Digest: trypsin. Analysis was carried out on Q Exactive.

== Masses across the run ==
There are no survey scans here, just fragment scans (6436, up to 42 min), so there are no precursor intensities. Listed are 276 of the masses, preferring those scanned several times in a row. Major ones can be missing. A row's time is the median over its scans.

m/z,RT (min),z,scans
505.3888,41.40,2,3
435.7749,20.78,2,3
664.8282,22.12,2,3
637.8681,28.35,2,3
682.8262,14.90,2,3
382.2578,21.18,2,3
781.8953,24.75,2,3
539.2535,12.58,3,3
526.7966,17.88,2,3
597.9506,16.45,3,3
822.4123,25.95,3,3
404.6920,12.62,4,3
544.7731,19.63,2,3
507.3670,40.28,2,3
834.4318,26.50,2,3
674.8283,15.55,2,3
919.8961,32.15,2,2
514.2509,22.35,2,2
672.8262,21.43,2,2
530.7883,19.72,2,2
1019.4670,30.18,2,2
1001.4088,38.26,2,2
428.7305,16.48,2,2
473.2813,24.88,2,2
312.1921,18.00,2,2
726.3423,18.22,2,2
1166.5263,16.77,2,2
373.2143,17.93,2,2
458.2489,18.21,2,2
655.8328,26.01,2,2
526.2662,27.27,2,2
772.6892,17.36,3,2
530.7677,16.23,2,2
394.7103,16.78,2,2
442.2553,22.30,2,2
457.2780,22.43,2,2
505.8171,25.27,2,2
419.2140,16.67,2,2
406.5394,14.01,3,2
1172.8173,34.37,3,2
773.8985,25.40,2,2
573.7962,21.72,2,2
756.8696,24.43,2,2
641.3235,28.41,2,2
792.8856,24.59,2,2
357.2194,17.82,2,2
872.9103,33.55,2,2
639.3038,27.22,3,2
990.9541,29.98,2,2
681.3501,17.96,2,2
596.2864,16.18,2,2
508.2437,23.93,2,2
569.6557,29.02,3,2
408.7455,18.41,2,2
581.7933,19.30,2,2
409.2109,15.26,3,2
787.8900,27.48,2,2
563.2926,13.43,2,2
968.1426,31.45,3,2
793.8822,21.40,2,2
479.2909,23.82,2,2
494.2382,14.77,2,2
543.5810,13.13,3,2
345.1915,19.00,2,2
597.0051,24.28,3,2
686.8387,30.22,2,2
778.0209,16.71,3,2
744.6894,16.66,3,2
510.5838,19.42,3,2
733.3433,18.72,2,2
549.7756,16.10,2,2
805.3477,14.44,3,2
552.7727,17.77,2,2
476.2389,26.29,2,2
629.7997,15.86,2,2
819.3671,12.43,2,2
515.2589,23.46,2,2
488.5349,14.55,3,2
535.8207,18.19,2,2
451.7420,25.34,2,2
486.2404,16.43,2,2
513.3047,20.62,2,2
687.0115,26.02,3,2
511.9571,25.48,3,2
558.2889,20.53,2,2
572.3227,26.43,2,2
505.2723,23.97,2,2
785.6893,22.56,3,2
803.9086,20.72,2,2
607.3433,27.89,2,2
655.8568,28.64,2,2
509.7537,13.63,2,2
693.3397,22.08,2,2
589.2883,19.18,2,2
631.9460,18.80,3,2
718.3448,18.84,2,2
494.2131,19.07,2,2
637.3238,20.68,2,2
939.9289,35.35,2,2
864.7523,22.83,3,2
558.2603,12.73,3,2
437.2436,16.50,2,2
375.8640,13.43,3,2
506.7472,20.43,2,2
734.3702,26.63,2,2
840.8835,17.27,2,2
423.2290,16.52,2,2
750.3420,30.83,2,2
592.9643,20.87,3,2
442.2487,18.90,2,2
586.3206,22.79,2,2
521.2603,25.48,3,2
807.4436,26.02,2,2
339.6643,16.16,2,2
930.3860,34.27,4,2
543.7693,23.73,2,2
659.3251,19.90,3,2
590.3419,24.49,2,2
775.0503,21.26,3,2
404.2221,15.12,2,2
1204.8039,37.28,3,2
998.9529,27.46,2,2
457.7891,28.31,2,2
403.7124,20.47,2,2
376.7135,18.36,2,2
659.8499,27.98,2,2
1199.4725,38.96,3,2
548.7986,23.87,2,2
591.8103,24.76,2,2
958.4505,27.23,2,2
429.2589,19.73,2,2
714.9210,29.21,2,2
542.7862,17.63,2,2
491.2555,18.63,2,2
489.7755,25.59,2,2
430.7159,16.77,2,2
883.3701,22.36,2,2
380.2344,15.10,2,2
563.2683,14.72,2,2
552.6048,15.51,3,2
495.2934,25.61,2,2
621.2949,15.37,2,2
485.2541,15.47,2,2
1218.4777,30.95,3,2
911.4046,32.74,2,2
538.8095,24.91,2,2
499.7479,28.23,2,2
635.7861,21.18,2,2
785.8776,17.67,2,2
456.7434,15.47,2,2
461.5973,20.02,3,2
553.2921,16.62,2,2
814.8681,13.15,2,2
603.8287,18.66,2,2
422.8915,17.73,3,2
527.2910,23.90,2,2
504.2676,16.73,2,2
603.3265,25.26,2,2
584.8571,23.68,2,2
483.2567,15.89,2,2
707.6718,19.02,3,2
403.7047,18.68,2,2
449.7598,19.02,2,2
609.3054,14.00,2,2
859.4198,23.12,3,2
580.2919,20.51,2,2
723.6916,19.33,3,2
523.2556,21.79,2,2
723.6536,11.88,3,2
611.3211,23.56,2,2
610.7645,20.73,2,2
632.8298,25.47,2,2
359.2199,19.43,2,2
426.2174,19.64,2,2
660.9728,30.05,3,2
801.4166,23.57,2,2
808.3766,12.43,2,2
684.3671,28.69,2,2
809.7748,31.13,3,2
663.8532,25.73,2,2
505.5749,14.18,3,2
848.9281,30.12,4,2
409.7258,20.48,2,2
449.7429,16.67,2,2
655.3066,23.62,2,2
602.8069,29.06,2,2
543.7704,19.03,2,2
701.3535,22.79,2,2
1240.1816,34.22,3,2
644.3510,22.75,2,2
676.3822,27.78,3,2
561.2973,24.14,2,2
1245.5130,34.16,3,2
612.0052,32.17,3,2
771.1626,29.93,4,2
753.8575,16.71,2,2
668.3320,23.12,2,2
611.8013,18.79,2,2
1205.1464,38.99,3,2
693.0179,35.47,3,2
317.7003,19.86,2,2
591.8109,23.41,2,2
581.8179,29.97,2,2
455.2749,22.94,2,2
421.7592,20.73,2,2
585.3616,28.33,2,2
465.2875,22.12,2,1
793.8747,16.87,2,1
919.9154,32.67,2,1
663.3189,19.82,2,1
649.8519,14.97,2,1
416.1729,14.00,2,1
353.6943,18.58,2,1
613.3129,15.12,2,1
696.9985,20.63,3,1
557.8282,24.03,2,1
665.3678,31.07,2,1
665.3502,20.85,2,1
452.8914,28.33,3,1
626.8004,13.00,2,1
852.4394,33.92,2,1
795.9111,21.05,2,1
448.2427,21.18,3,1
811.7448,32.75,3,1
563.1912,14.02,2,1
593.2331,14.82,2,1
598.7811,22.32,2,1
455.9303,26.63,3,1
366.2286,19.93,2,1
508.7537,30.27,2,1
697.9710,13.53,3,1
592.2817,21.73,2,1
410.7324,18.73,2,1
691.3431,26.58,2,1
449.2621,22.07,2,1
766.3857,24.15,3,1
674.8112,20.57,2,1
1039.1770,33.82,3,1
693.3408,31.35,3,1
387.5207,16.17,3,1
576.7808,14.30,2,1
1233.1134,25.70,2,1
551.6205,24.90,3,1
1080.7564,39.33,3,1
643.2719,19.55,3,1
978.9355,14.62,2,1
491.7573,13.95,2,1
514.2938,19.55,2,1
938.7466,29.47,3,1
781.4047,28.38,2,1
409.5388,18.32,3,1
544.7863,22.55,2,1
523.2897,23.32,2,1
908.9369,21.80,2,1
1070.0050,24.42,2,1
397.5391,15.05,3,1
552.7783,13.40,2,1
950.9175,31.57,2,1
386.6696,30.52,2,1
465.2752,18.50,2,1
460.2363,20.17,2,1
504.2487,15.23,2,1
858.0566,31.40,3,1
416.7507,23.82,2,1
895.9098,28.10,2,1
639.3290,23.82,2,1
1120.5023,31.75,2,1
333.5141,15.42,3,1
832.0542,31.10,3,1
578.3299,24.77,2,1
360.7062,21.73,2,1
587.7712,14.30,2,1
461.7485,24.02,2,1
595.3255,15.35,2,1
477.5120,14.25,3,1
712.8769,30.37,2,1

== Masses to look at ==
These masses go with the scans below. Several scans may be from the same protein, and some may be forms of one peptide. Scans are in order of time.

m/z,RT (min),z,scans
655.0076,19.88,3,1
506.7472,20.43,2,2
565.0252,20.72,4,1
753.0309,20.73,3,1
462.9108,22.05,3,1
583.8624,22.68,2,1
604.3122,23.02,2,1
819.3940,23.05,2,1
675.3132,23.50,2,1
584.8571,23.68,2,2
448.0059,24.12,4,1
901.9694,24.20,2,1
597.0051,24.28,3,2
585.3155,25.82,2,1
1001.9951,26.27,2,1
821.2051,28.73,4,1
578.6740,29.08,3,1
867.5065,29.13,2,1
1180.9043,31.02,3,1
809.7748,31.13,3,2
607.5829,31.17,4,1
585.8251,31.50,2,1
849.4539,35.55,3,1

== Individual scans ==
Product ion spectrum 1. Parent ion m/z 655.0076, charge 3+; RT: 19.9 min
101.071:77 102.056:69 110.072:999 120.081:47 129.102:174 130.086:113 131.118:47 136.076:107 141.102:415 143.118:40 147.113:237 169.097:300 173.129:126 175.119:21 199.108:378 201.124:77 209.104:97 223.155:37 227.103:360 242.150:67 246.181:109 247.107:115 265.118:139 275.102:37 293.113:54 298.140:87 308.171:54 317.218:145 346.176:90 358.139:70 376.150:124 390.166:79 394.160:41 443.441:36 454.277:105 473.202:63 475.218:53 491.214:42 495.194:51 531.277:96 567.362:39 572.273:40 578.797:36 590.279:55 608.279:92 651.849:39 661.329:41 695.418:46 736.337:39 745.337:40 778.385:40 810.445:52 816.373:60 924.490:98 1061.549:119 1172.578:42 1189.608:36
Peak identities: 147.11 -> y1 | 246.18 -> y2 | 317.22 -> y3 | 454.28 -> y4 | 567.36 -> y5 | 695.42 -> y6 | 810.45 -> y7 | 924.49 -> y8 | 1061.55 -> y9 | 531.28 -> y9 2+ | 1189.61 -> y10 | 651.85 -> y11 2+ | 169.10 -> b2 | 298.14 -> b3 | 129.10 -> y1-H2O | 130.09 -> y1-NH3 | 1172.58 -> y10-NH3 | 141.10 -> a2 | 173.13 -> internal-TV-CO | 199.11 -> internal-PE-CO | 201.12 -> internal-TV | 209.10 -> internal-HA | 227.10 -> internal-PE | 242.15 -> internal-LQ | 247.11 -> internal-YT-H2O | 265.12 -> internal-YT | 275.10 -> internal-EY-H2O | 293.11 -> internal-EY | 308.17 -> internal-HAV | 358.14 -> internal-NDQ | 376.15 -> internal-EYT-H2O | 390.17 -> internal-PEY | 394.16 -> internal-EYT | 491.21 -> internal-PEYT | 495.19 -> internal-QHND | 590.28 -> internal-PEYTV | 101.07 -> Imm-Q | 102.06 -> Imm-E | 110.07 -> Imm-H | 136.08 -> Imm-Y
Proposed peptide: APEYTVLQHNDQLHAVK
ID confidence: 0.99

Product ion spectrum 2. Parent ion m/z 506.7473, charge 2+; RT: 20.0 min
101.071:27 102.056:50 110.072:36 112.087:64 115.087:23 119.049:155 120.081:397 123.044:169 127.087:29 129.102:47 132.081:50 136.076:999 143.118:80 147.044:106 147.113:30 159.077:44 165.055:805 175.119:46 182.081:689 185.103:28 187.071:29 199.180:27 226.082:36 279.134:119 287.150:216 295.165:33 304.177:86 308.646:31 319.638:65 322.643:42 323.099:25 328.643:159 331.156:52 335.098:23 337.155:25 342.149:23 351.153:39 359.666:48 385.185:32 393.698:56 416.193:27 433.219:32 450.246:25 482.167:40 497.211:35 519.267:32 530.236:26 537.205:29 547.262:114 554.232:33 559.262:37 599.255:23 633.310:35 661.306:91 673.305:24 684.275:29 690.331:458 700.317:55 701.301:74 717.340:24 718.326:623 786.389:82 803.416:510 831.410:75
Peak identities: 182.08 -> y1 | 295.17 -> y2 | 304.18 -> b2 | 433.22 -> b3 | 547.26 -> b4 | 661.31 -> b5 | 331.16 -> b5 2+ | 718.33 -> b6 | 359.67 -> b6 2+ | 831.41 -> b7 | 287.15 -> b2-NH3 | 416.19 -> b3-NH3 | 530.24 -> b4-NH3 | 322.64 -> b5-NH3 2+ | 700.32 -> b6-H2O | 701.30 -> b6-NH3 | 351.15 -> b6-NH3 2+ | 519.27 -> a4 | 633.31 -> a5 | 690.33 -> a6 | 803.42 -> a7 | 102.06 -> Imm-E | 112.09 -> Imm-R-NH3 | 120.08 -> Imm-F | 136.08 -> Imm-Y
Proposed peptide: FRENNGLY
ID confidence: 0.99

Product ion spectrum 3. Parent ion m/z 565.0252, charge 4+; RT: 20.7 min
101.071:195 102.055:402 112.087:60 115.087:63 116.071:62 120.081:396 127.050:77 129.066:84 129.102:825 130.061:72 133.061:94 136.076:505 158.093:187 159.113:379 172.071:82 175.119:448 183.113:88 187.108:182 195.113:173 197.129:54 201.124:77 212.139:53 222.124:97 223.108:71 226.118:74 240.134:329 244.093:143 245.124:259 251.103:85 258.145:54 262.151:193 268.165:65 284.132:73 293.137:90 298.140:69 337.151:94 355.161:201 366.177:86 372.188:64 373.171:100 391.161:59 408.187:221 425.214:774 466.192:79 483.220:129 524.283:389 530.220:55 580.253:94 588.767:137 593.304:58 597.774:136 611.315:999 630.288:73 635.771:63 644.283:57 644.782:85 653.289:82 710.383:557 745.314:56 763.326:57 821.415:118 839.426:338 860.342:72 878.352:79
Peak identities: 175.12 -> y1 | 262.15 -> y2 | 425.21 -> y3 | 524.28 -> y4 | 611.32 -> y5 | 710.38 -> y6 | 839.43 -> y7 | 258.15 -> b2 | 373.17 -> b3 | 763.33 -> b6 | 878.35 -> b7 | 355.16 -> b9 3+ | 653.29 -> b11 2+ | 158.09 -> y1-NH3 | 245.12 -> y2-NH3 | 408.19 -> y3-NH3 | 593.30 -> y5-H2O | 821.42 -> y7-H2O | 240.13 -> b2-H2O | 483.22 -> b4-H2O | 630.29 -> b5-H2O | 745.31 -> b6-H2O | 860.34 -> b7-H2O | 580.25 -> b10-H2O 2+ | 644.28 -> b11-H2O 2+ | 644.78 -> b11-NH3 2+ | 102.06 -> a1 | 159.11 -> internal-VS-CO | 172.07 -> internal-GN | 187.11 -> internal-VS | 223.11 -> internal-YS-CO | 244.09 -> internal-DQ | 251.10 -> internal-YS | 372.19 -> internal-KDQ | 391.16 -> internal-DQF | 101.07 -> Imm-Q | 112.09 -> Imm-R-NH3 | 120.08 -> Imm-F | 136.08 -> Imm-Y
Proposed peptide: EKDQFDDKGNQIEVSVYSR
ID confidence: 0.99

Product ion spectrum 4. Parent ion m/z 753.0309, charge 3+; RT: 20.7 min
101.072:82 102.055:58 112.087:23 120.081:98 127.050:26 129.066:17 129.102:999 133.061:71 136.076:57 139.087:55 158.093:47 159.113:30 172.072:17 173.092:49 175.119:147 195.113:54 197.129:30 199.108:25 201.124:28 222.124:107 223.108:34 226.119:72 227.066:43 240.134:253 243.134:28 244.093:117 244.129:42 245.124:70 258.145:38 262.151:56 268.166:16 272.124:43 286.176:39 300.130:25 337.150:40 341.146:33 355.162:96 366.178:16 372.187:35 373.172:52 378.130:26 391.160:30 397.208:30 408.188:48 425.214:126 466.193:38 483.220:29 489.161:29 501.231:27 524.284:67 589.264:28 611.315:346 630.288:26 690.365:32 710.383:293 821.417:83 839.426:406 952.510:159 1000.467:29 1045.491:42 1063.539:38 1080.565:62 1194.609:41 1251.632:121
The same neutral mass as scan 3, at another charge and at about the same time. The peaks in common include that scan's b3, y1, y2, y3, y4, y5, y6 and y7.
Peak identities: 175.12 -> y1 | 262.15 -> y2 | 425.21 -> y3 | 524.28 -> y4 | 611.32 -> y5 | 710.38 -> y6 | 839.43 -> y7 | 952.51 -> y8 | 1080.57 -> y9 | 1194.61 -> y10 | 1251.63 -> y11 | 690.37 -> y12 2+ | 1000.47 -> y17 2+ | 258.15 -> b2 | 373.17 -> b3 | 501.23 -> b4 | 589.26 -> b10 2+ | 158.09 -> y1-NH3 | 245.12 -> y2-NH3 | 408.19 -> y3-NH3 | 821.42 -> y7-H2O | 1063.54 -> y9-NH3 | 240.13 -> b2-H2O | 355.16 -> b3-H2O | 483.22 -> b4-H2O | 630.29 -> b5-H2O | 102.06 -> a1 | 172.07 -> internal-GN | 243.13 -> internal-IE | 244.09 -> internal-DQ | 244.13 -> internal-KD | 268.17 -> internal-VSV-H2O | 286.18 -> internal-VSV | 300.13 -> internal-GNQ | 372.19 -> internal-KDQ | 378.13 -> internal-FDD | 391.16 -> internal-DQF | 101.07 -> Imm-Q | 112.09 -> Imm-R-NH3 | 120.08 -> Imm-F | 136.08 -> Imm-Y
Proposed peptide: EKDQFDDKGNQIEVSVYSR
ID confidence: 0.99

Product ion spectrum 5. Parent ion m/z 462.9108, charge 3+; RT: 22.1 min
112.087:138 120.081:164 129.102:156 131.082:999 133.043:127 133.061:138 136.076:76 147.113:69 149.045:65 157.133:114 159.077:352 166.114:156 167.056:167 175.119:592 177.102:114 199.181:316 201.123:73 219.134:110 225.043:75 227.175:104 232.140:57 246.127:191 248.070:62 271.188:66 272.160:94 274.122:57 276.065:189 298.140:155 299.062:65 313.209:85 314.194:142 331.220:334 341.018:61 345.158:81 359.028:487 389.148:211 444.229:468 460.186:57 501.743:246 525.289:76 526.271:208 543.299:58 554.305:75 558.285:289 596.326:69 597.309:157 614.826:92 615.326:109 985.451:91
Peak identities: 175.12 -> y1 | 331.22 -> y2 | 166.11 -> y2 2+ | 543.30 -> y4 | 444.23 -> y7 2+ | 501.74 -> y8 2+ | 558.29 -> y9 2+ | 614.83 -> y10 2+ | 159.08 -> b2 | 272.16 -> b3 | 313.21 -> y2-H2O | 314.19 -> y2-NH3 | 525.29 -> y4-H2O | 526.27 -> y4-NH3 | 596.33 -> y5-H2O | 597.31 -> y5-NH3 | 985.45 -> y8-NH3 | 131.08 -> a2 | 199.18 -> internal-LI-CO | 227.18 -> internal-LI | 246.13 -> internal-C[Carbamidomethyl]L-CO | 248.07 -> internal-DC[Carbamidomethyl]-CO | 274.12 -> internal-C[Carbamidomethyl]L | 276.07 -> internal-DC[Carbamidomethyl] | 345.16 -> internal-C[Carbamidomethyl]LA | 389.15 -> internal-IDC[Carbamidomethyl] | 460.19 -> internal-DC[Carbamidomethyl]LA | 112.09 -> Imm-R-NH3 | 133.04 -> Imm-C(cam) | 615.33 -> y10 2+ 13C
Proposed peptide: SALIDC[Carbamidomethyl]LAPDRR
ID confidence: 0.99

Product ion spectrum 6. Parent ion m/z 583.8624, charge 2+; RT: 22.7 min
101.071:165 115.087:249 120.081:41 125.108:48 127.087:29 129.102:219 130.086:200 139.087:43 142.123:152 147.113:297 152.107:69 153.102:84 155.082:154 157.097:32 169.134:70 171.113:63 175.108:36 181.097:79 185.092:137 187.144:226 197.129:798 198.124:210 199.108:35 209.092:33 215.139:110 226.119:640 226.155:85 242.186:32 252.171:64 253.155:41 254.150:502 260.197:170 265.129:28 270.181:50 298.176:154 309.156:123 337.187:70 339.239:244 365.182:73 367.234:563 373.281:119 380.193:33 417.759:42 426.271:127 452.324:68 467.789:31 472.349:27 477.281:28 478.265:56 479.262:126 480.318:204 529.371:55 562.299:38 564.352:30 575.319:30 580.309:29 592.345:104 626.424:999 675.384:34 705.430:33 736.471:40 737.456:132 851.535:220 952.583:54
Peak identities: 147.11 -> y1 | 260.20 -> y2 | 373.28 -> y3 | 472.35 -> y4 | 529.37 -> y5 | 626.42 -> y6 | 851.54 -> y8 | 426.27 -> y8 2+ | 952.58 -> y9 | 215.14 -> b2 | 129.10 -> y1-H2O | 130.09 -> y1-NH3 | 242.19 -> y2-H2O | 737.46 -> y7-NH3 | 417.76 -> y8-NH3 2+ | 467.79 -> y9-H2O 2+ | 197.13 -> b2-H2O | 298.18 -> b3-H2O | 187.14 -> a2 | 127.09 -> internal-PG-CO | 155.08 -> internal-PG | 157.10 -> internal-GV | 171.11 -> internal-TP-CO | 181.10 -> internal-TP-H2O | 198.12 -> internal-PQ-CO | 199.11 -> internal-TP | 226.12 -> internal-PQ | 254.15 -> internal-PGV | 270.18 -> internal-GVI | 367.23 -> internal-PGVI | 380.19 -> internal-PQPG | 479.26 -> internal-PQPGV | 480.32 -> internal-PGVII | 592.35 -> internal-PQPGVI | 101.07 -> Imm-Q
Proposed peptide: LTTPQPGVIIK
ID confidence: 0.99

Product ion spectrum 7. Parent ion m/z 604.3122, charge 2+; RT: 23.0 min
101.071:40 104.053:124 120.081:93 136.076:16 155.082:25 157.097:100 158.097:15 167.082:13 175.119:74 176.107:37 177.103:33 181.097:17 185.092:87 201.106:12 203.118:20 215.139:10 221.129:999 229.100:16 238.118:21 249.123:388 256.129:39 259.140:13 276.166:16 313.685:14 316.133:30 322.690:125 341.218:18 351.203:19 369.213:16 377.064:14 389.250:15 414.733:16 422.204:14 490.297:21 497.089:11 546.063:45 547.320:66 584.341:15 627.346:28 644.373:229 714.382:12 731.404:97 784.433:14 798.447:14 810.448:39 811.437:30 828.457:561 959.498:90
Peak identities: 175.12 -> y1 | 276.17 -> y2 | 389.25 -> y3 | 490.30 -> y4 | 547.32 -> y5 | 644.37 -> y6 | 322.69 -> y6 2+ | 731.40 -> y7 | 828.46 -> y8 | 414.73 -> y8 2+ | 959.50 -> y9 | 249.12 -> b2 | 259.14 -> y2-NH3 | 627.35 -> y6-NH3 | 313.69 -> y6-H2O 2+ | 714.38 -> y7-NH3 | 810.45 -> y8-H2O | 811.44 -> y8-NH3 | 221.13 -> a2 | 155.08 -> internal-PG | 157.10 -> internal-PS-CO | 167.08 -> internal-PS-H2O | 185.09 -> internal-PS | 201.11 -> internal-MP-CO | 215.14 -> internal-TI | 229.10 -> internal-MP | 238.12 -> internal-PGT-H2O | 256.13 -> internal-PGT | 316.13 -> internal-MPS | 369.21 -> internal-PGTI | 104.05 -> Imm-M | 120.08 -> Imm-F
Proposed peptide: TFMPSPGTITR
ID confidence: 0.99

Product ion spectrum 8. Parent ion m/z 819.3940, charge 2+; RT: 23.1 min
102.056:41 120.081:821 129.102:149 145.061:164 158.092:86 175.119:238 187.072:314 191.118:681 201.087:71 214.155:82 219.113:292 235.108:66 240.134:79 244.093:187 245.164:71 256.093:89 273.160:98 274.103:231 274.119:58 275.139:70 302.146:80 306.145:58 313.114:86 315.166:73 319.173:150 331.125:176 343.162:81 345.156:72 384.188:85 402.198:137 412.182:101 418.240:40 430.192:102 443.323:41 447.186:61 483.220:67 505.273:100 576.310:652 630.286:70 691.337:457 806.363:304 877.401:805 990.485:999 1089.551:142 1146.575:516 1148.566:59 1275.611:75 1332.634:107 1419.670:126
Peak identities: 175.12 -> y1 | 319.17 -> y3 | 418.24 -> y4 | 505.27 -> y5 | 576.31 -> y6 | 691.34 -> y7 | 806.36 -> y8 | 877.40 -> y9 | 990.49 -> y10 | 1089.55 -> y11 | 1146.58 -> y12 | 1275.61 -> y13 | 1332.63 -> y14 | 1419.67 -> y15 | 219.11 -> b2 | 306.15 -> b3 | 158.09 -> y1-NH3 | 302.15 -> y3-NH3 | 345.16 -> b4-H2O | 630.29 -> b7-H2O | 191.12 -> a2 | 145.06 -> internal-SG | 187.07 -> internal-GE | 235.11 -> internal-FS | 244.09 -> internal-GEG | 256.09 -> internal-SGE-H2O | 274.10 -> internal-SGE | 315.17 -> internal-ASVG | 331.13 -> internal-SGEG | 343.16 -> internal-GEGV | 102.06 -> Imm-E | 120.08 -> Imm-F
Proposed peptide: AFSGEGVIADDASVGSR
ID confidence: 0.99

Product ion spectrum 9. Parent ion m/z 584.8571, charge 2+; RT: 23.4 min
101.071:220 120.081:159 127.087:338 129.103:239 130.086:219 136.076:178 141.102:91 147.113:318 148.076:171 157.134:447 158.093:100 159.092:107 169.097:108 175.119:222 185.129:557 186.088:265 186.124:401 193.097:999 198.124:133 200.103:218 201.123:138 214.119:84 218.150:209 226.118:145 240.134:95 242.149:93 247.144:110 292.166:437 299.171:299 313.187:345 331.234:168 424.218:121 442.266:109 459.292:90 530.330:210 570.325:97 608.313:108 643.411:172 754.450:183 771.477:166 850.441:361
Peak identities: 147.11 -> y1 | 218.15 -> y2 | 331.23 -> y3 | 459.29 -> y4 | 530.33 -> y5 | 643.41 -> y6 | 771.48 -> y7 | 185.13 -> b2 | 299.17 -> b3 | 129.10 -> y1-H2O | 130.09 -> y1-NH3 | 201.12 -> y2-NH3 | 442.27 -> y4-NH3 | 754.45 -> y7-NH3 | 157.13 -> a2 | 313.19 -> internal-QLA | 101.07 -> Imm-Q
Proposed peptide: LANVQLAQLAK
ID confidence: 0.99

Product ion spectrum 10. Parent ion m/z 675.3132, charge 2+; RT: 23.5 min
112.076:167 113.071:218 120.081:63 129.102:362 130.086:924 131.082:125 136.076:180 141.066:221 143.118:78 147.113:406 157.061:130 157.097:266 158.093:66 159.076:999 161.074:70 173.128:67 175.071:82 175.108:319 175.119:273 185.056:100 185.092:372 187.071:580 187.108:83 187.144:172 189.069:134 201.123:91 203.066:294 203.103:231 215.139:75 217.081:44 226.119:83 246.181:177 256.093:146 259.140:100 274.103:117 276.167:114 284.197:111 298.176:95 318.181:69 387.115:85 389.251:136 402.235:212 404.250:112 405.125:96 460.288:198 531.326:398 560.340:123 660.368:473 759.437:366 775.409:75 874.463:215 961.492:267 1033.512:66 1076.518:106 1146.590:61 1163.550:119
Peak identities: 175.12 -> y1 | 276.17 -> y2 | 389.25 -> y3 | 460.29 -> y4 | 531.33 -> y5 | 660.37 -> y6 | 759.44 -> y7 | 874.46 -> y8 | 961.49 -> y9 | 1076.52 -> y10 | 1163.55 -> y11 | 187.07 -> b2 | 274.10 -> b3 | 158.09 -> y1-NH3 | 259.14 -> y2-NH3 | 256.09 -> b3-H2O | 159.08 -> a2 | 175.07 -> internal-SD-CO | 185.06 -> internal-SD-H2O | 187.14 -> internal-LT-CO | 203.07 -> internal-SD | 215.14 -> internal-LT | 405.13 -> internal-SDSD
Proposed peptide: DASDSDVEAALTR
ID confidence: 0.99

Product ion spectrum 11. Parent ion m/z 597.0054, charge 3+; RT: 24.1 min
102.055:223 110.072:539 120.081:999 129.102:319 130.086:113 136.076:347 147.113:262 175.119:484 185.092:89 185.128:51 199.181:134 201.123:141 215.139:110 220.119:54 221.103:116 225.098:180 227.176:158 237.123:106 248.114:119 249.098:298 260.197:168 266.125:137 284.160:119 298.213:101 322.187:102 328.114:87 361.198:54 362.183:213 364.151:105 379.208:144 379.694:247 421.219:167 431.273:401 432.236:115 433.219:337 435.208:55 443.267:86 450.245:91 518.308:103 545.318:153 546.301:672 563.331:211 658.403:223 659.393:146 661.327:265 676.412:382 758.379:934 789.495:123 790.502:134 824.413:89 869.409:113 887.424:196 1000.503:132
Peak identities: 175.12 -> y1 | 431.27 -> y3 | 546.30 -> y4 | 661.33 -> y5 | 758.38 -> y6 | 379.69 -> y6 2+ | 887.42 -> y7 | 1000.50 -> y8 | 266.13 -> b2 | 379.21 -> b3 | 450.25 -> b4 | 563.33 -> b5 | 676.41 -> b6 | 789.50 -> b7 | 869.41 -> y7-H2O | 435.21 -> y7-H2O 2+ | 248.11 -> b2-H2O | 249.10 -> b2-NH3 | 361.20 -> b3-H2O | 362.18 -> b3-NH3 | 432.24 -> b4-H2O | 433.22 -> b4-NH3 | 545.32 -> b5-H2O | 658.40 -> b6-H2O | 659.39 -> b6-NH3 | 185.13 -> internal-LA | 199.18 -> internal-LL-CO | 227.18 -> internal-LL | 298.21 -> internal-LAL | 322.19 -> internal-HLA | 328.11 -> internal-PDD | 102.06 -> Imm-E | 110.07 -> Imm-H
Proposed peptide: QHLALLLLEPDDQKR
ID confidence: 0.99

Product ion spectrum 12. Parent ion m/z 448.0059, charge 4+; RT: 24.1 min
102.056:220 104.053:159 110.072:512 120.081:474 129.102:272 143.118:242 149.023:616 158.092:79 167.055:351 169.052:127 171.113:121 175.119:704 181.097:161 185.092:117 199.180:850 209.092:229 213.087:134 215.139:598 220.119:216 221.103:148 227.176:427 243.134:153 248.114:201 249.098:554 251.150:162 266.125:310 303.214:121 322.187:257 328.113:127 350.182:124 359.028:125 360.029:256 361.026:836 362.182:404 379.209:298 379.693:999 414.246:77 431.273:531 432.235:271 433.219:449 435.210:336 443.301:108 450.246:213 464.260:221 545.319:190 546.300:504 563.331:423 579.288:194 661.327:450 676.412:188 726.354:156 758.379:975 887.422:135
Same neutral mass as scan 11, at another charge and at about the same time. Shared peaks include that scan's b6, y1, y3, y4, y5, y6, y6 2+ and y7.
Peak identities: 175.12 -> y1 | 303.21 -> y2 | 431.27 -> y3 | 546.30 -> y4 | 661.33 -> y5 | 758.38 -> y6 | 379.69 -> y6 2+ | 887.42 -> y7 | 266.13 -> b2 | 379.21 -> b3 | 450.25 -> b4 | 563.33 -> b5 | 676.41 -> b6 | 158.09 -> y1-NH3 | 414.25 -> y3-NH3 | 435.21 -> y7-H2O 2+ | 248.11 -> b2-H2O | 249.10 -> b2-NH3 | 362.18 -> b3-NH3 | 432.24 -> b4-H2O | 433.22 -> b4-NH3 | 545.32 -> b5-H2O | 185.09 -> internal-PD-CO | 199.18 -> internal-LL-CO | 213.09 -> internal-PD | 215.14 -> internal-LE-CO | 227.18 -> internal-LL | 243.13 -> internal-LE | 251.15 -> internal-HL | 322.19 -> internal-HLA | 328.11 -> internal-PDD | 102.06 -> Imm-E | 110.07 -> Imm-H
Proposed peptide: QHLALLLLEPDDQKR
ID confidence: 0.99

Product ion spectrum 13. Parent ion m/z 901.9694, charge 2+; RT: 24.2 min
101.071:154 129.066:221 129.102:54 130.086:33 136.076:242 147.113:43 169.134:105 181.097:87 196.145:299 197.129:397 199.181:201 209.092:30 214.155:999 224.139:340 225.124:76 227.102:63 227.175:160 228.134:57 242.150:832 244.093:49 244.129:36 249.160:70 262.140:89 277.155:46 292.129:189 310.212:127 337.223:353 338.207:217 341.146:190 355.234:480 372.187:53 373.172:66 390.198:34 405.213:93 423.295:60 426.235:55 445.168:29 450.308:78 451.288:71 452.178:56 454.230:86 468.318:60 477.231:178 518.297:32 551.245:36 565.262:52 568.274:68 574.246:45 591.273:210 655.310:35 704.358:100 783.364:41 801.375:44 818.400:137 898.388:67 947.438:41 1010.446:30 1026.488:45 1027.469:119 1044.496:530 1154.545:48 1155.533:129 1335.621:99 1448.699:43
Peak identities: 147.11 -> y1 | 262.14 -> y2 | 390.20 -> y3 | 477.23 -> y4 | 591.27 -> y5 | 704.36 -> y6 | 818.40 -> y7 | 947.44 -> y8 | 1044.50 -> y9 | 1335.62 -> y11 | 1448.70 -> y12 | 242.15 -> b2 | 355.23 -> b3 | 468.32 -> b4 | 129.10 -> y1-H2O | 130.09 -> y1-NH3 | 244.13 -> y2-H2O | 372.19 -> y3-H2O | 373.17 -> y3-NH3 | 574.25 -> y5-NH3 | 801.38 -> y7-NH3 | 1026.49 -> y9-H2O | 1027.47 -> y9-NH3 | 1154.55 -> y10-H2O | 1155.53 -> y10-NH3 | 224.14 -> b2-H2O | 225.12 -> b2-NH3 | 337.22 -> b3-H2O | 338.21 -> b3-NH3 | 450.31 -> b4-H2O | 451.29 -> b4-NH3 | 101.07 -> a1 | 214.16 -> a2 | 199.18 -> internal-II-CO | 209.09 -> internal-PE-H2O | 227.10 -> internal-PE | 227.18 -> internal-II | 228.13 -> internal-NL | 244.09 -> internal-EN | 249.16 -> internal-IY-CO | 277.16 -> internal-IY | 292.13 -> internal-YQ | 341.15 -> internal-PEN | 405.21 -> internal-IYQ | 445.17 -> internal-NSQD | 454.23 -> internal-PENL | 518.30 -> internal-IIYQ | 568.27 -> internal-PENLN | 136.08 -> Imm-Y
Proposed peptide: QIIIYQPENLNSQDK
ID confidence: 0.99

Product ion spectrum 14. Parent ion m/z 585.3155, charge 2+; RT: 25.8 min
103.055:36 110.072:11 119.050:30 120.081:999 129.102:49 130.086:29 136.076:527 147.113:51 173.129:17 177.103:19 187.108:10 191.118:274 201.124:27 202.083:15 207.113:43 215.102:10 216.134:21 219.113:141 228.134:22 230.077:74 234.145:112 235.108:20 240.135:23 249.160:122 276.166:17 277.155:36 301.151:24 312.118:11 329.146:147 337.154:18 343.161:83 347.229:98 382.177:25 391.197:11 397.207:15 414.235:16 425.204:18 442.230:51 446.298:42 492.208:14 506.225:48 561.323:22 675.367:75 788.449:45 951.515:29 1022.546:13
Peak identities: 147.11 -> y1 | 234.15 -> y2 | 347.23 -> y3 | 446.30 -> y4 | 561.32 -> y5 | 675.37 -> y6 | 788.45 -> y7 | 951.52 -> y8 | 1022.55 -> y9 | 219.11 -> b2 | 382.18 -> b3 | 129.10 -> y1-H2O | 130.09 -> y1-NH3 | 216.13 -> y2-H2O | 191.12 -> a2 | 173.13 -> internal-LS-CO | 187.11 -> internal-DV-CO | 201.12 -> internal-LS | 202.08 -> internal-ND-CO | 207.11 -> internal-AY-CO | 215.10 -> internal-DV | 228.13 -> internal-IN | 230.08 -> internal-ND | 235.11 -> internal-AY | 249.16 -> internal-YI-CO | 277.16 -> internal-YI | 329.15 -> internal-NDV | 343.16 -> internal-IND | 391.20 -> internal-YIN | 442.23 -> internal-INDV | 506.23 -> internal-YIND | 120.08 -> Imm-F | 136.08 -> Imm-Y
Proposed peptide: FAYINDVLSK
ID confidence: 0.99

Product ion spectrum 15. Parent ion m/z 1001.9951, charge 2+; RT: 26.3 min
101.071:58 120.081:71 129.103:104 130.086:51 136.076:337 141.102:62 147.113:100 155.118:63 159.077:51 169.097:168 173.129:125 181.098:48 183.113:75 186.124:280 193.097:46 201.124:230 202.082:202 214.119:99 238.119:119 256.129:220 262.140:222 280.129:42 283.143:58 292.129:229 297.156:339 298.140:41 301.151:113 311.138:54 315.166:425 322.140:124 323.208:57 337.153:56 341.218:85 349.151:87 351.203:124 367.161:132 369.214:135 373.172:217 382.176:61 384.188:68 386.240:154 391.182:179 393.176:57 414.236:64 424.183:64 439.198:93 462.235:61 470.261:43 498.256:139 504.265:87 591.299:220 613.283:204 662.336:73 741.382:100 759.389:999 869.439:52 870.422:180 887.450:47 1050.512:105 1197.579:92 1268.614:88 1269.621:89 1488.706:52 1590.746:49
Peak identities: 147.11 -> y1 | 262.14 -> y2 | 391.18 -> y3 | 504.27 -> y4 | 591.30 -> y5 | 662.34 -> y6 | 759.39 -> y7 | 887.45 -> y8 | 1050.51 -> y9 | 1197.58 -> y10 | 1268.61 -> y11 | 1488.71 -> y13 | 201.12 -> b2 | 315.17 -> b3 | 414.24 -> b4 | 129.10 -> y1-H2O | 130.09 -> y1-NH3 | 373.17 -> y3-H2O | 741.38 -> y7-H2O | 869.44 -> y8-H2O | 870.42 -> y8-NH3 | 183.11 -> b2-H2O | 297.16 -> b3-H2O | 298.14 -> b3-NH3 | 498.26 -> b5-NH3 | 173.13 -> a2 | 386.24 -> a4 | 141.10 -> internal-PA-CO | 159.08 -> internal-TG | 169.10 -> internal-PA | 186.12 -> internal-NV-CO | 202.08 -> internal-SN | 214.12 -> internal-NV | 238.12 -> internal-PAS-H2O | 256.13 -> internal-PAS | 283.14 -> internal-FY-CO | 292.13 -> internal-YQ | 301.15 -> internal-SNV | 311.14 -> internal-FY | 322.14 -> internal-TGY | 369.21 -> internal-PASI | 382.18 -> internal-YAF | 384.19 -> internal-QPAS | 393.18 -> internal-TGYA | 439.20 -> internal-FYQ | 613.28 -> internal-PASIED | 101.07 -> Imm-Q | 120.08 -> Imm-F | 136.08 -> Imm-Y | 1269.62 -> y11 13C
Proposed peptide: LSNVTGYAFYQPASIEDK
ID confidence: 0.99

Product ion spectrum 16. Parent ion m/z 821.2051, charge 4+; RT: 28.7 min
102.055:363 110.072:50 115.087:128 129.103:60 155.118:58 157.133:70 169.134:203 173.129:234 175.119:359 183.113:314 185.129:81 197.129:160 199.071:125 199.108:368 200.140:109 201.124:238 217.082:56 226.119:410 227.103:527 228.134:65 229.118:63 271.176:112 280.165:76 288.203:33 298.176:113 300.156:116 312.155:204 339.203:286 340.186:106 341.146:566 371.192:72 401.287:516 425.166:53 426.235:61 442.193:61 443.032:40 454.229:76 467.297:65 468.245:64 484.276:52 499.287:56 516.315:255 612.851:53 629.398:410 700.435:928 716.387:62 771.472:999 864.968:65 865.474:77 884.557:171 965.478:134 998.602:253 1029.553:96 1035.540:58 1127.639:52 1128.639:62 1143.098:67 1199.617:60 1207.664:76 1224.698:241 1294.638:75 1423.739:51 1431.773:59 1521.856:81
Peak identities: 175.12 -> y1 | 288.20 -> y2 | 401.29 -> y3 | 516.32 -> y4 | 629.40 -> y5 | 700.44 -> y6 | 771.47 -> y7 | 884.56 -> y8 | 998.60 -> y9 | 1127.64 -> y10 | 1224.70 -> y11 | 612.85 -> y11 2+ | 1521.86 -> y14 | 201.12 -> b2 | 1294.64 -> b11 | 1029.55 -> b18 2+ | 1199.62 -> b21 2+ | 271.18 -> y2-NH3 | 499.29 -> y4-NH3 | 1207.66 -> y11-NH3 | 183.11 -> b2-H2O | 312.16 -> b3-H2O | 173.13 -> a2 | 157.13 -> internal-LA-CO | 169.13 -> internal-PV-CO | 185.13 -> internal-LA | 197.13 -> internal-PV | 199.07 -> internal-SE-H2O | 199.11 -> internal-TP | 200.14 -> internal-NL-CO | 217.08 -> internal-SE | 226.12 -> internal-PQ | 227.10 -> internal-EP | 228.13 -> internal-NL | 229.12 -> internal-ID | 280.17 -> internal-PVT-H2O | 298.18 -> internal-PVT | 300.16 -> internal-AID | 339.20 -> internal-PQL | 340.19 -> internal-PEI | 341.15 -> internal-PEN | 371.19 -> internal-EIQ | 442.19 -> internal-TPEN | 454.23 -> internal-PENL | 467.30 -> internal-KPQL | 468.25 -> internal-PEIQ | 102.06 -> Imm-E | 110.07 -> Imm-H | 1128.64 -> y10 13C
Proposed peptide: LSEPEIQFHNVKPQLPVTPENLAAIDLIR
ID confidence: 0.99

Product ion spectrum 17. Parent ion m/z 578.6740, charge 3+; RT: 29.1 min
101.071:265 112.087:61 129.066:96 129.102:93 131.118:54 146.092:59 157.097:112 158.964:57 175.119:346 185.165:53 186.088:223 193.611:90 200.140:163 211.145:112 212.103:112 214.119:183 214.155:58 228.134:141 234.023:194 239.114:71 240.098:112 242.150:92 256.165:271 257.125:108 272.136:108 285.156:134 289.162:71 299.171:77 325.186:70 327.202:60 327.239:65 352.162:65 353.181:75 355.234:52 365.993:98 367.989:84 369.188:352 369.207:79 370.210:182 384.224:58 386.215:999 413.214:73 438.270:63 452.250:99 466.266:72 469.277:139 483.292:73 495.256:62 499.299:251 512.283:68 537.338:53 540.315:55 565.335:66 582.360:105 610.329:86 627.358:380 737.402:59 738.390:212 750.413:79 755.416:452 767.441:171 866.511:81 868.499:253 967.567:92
Peak identities: 175.12 -> y1 | 289.16 -> y2 | 386.22 -> y3 | 193.61 -> y3 2+ | 499.30 -> y4 | 627.36 -> y5 | 755.42 -> y6 | 868.50 -> y7 | 967.57 -> y8 | 157.10 -> b2 | 256.17 -> b3 | 355.23 -> b4 | 469.28 -> b5 | 582.36 -> b6 | 767.44 -> b8 | 866.51 -> b9 | 272.14 -> y2-NH3 | 369.19 -> y3-NH3 | 610.33 -> y5-NH3 | 738.39 -> y6-NH3 | 452.25 -> b5-NH3 | 565.34 -> b6-NH3 | 750.41 -> b8-NH3 | 129.10 -> a2 | 327.24 -> a4 | 186.09 -> internal-GQ | 200.14 -> internal-NI-CO | 211.15 -> internal-IP | 212.10 -> internal-PN | 214.12 -> internal-VN | 214.16 -> internal-LQ-CO | 228.13 -> internal-NI | 242.15 -> internal-LQ | 257.13 -> internal-QQ | 285.16 -> internal-NIG | 299.17 -> internal-IGQ | 325.19 -> internal-IPN | 327.20 -> internal-VNI | 370.21 -> internal-LQQ | 384.22 -> internal-VNIG | 413.21 -> internal-NIGQ | 483.29 -> internal-LQQI | 101.07 -> Imm-Q | 112.09 -> Imm-R-NH3
Proposed peptide: VGVVNIGQVLQQIPNR
ID confidence: 0.99

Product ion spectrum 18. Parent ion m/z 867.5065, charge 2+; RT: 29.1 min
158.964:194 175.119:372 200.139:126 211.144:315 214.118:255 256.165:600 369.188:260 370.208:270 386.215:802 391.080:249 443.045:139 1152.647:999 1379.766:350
Same neutral mass as scan 17, at another charge and at about the same time. The peaks in common include that scan's b3, y1 and y3.
Peak identities: 175.12 -> y1 | 386.22 -> y3 | 1152.65 -> y10 | 1379.77 -> y12 | 256.17 -> b3 | 369.19 -> y3-NH3 | 211.14 -> internal-IP | 214.12 -> internal-VN | 370.21 -> internal-LQQ
Proposed peptide: VGVVNIGQVLQQIPNR
ID confidence: 0.90

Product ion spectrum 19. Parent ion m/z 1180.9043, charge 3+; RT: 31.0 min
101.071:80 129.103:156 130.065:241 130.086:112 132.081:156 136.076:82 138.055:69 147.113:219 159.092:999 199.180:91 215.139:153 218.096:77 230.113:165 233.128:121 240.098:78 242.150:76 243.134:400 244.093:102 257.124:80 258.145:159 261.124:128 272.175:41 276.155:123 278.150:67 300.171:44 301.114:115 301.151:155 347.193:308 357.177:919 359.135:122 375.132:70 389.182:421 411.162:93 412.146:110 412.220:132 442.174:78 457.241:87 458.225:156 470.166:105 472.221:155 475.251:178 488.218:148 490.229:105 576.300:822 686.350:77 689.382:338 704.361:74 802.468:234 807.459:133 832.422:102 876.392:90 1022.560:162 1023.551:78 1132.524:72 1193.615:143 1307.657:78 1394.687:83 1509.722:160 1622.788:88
Peak identities: 147.11 -> y1 | 276.16 -> y2 | 347.19 -> y3 | 475.25 -> y4 | 576.30 -> y5 | 689.38 -> y6 | 802.47 -> y7 | 1022.56 -> y9 | 1193.62 -> y11 | 1307.66 -> y12 | 1394.69 -> y13 | 1509.72 -> y14 | 243.13 -> b2 | 357.18 -> b3 | 488.22 -> b4 | 876.39 -> b7 | 129.10 -> y1-H2O | 130.09 -> y1-NH3 | 258.15 -> y2-H2O | 457.24 -> y4-H2O | 458.23 -> y4-NH3 | 215.14 -> a2 | 230.11 -> internal-QT | 233.13 -> internal-PY-CO | 242.15 -> internal-LQ | 244.09 -> internal-EN | 257.12 -> internal-QQ | 261.12 -> internal-PY | 272.18 -> internal-WL-CO | 300.17 -> internal-WL | 301.11 -> internal-QGD | 301.15 -> internal-TQA | 359.14 -> internal-GDW | 375.13 -> internal-ENM | 389.18 -> internal-PYQ | 472.22 -> internal-GDWL | 490.23 -> internal-PYQT | 704.36 -> internal-PYQTTL | 101.07 -> Imm-Q | 136.08 -> Imm-Y | 159.09 -> Imm-W
Proposed peptide: IENMPYQTTLQQGDWLIDSNGNGYLITQAEK
ID confidence: 0.99

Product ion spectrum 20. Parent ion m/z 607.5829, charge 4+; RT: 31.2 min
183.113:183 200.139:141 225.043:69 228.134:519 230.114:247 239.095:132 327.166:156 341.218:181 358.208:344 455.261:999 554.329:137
Peak identities: 358.21 -> y4 | 455.26 -> y5 | 228.13 -> b2 | 341.22 -> b3 | 554.33 -> b5 | 200.14 -> a2 | 230.11 -> internal-TQ
Proposed peptide: INLVNTFSHYITGALTQVPPGGK
ID confidence: 0.60
Other contenders: none of these (0.40)

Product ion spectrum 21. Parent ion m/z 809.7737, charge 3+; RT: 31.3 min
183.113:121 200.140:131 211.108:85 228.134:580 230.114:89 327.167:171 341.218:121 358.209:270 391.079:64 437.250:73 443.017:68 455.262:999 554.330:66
Peak identities: 358.21 -> y4 | 455.26 -> y5 | 228.13 -> b2 | 341.22 -> b3 | 554.33 -> b5 | 211.11 -> b2-NH3 | 200.14 -> a2 | 230.11 -> internal-TQ
Proposed peptide: INLVNTFSHYITGALTQVPPGGK
ID confidence: 0.60
Other contenders: none of these (0.40)

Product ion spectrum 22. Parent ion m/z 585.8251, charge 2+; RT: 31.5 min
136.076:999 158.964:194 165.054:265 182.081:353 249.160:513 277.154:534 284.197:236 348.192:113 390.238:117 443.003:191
Peak identities: 182.08 -> y1 | 277.15 -> b2 | 390.24 -> b3 | 249.16 -> a2 | 284.20 -> internal-LAV | 348.19 -> internal-YLA | 136.08 -> Imm-Y
Proposed peptide: IYLAVINTTY
ID confidence: 0.75
Other contenders: none of these (0.25)

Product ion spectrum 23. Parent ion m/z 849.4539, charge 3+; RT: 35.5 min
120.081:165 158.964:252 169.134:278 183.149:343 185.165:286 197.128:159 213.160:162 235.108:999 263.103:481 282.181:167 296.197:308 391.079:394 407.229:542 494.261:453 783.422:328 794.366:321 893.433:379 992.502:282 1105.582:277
Peak identities: 407.23 -> y3 | 494.26 -> y4 | 794.37 -> y7 | 893.43 -> y8 | 992.50 -> y9 | 1105.58 -> y10 | 263.10 -> b2 | 235.11 -> a2 | 169.13 -> internal-PV-CO | 185.17 -> internal-VL-CO | 197.13 -> internal-PV | 213.16 -> internal-VL | 282.18 -> internal-PIA | 296.20 -> internal-PVV | 120.08 -> Imm-F
Proposed peptide: DFTPIATTIADPVVLVVNADSPYK
ID confidence: 0.90

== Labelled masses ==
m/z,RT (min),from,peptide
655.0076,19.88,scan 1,APEYTVLQHNDQLHAVK
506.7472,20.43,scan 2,FRENNGLY
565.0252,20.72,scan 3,EKDQFDDKGNQIEVSVYSR
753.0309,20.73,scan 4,EKDQFDDKGNQIEVSVYSR
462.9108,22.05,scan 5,SALIDC[Carbamidomethyl]LAPDRR
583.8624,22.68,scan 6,LTTPQPGVIIK
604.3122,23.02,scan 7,TFMPSPGTITR
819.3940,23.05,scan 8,AFSGEGVIADDASVGSR
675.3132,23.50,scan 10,DASDSDVEAALTR
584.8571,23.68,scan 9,LANVQLAQLAK
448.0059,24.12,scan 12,QHLALLLLEPDDQKR
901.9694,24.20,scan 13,QIIIYQPENLNSQDK
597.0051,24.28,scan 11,QHLALLLLEPDDQKR
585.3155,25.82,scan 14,FAYINDVLSK
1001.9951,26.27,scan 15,LSNVTGYAFYQPASIEDK
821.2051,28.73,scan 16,LSEPEIQFHNVKPQLPVTPENLAAIDLIR
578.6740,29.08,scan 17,VGVVNIGQVLQQIPNR
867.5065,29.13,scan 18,VGVVNIGQVLQQIPNR
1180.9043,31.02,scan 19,IENMPYQTTLQQGDWLIDSNGNGYLITQAEK
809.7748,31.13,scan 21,INLVNTFSHYITGALTQVPPGGK (uncertain)
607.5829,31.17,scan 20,INLVNTFSHYITGALTQVPPGGK (uncertain)
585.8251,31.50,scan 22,IYLAVINTTY (uncertain)
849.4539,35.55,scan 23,DFTPIATTIADPVVLVVNADSPYK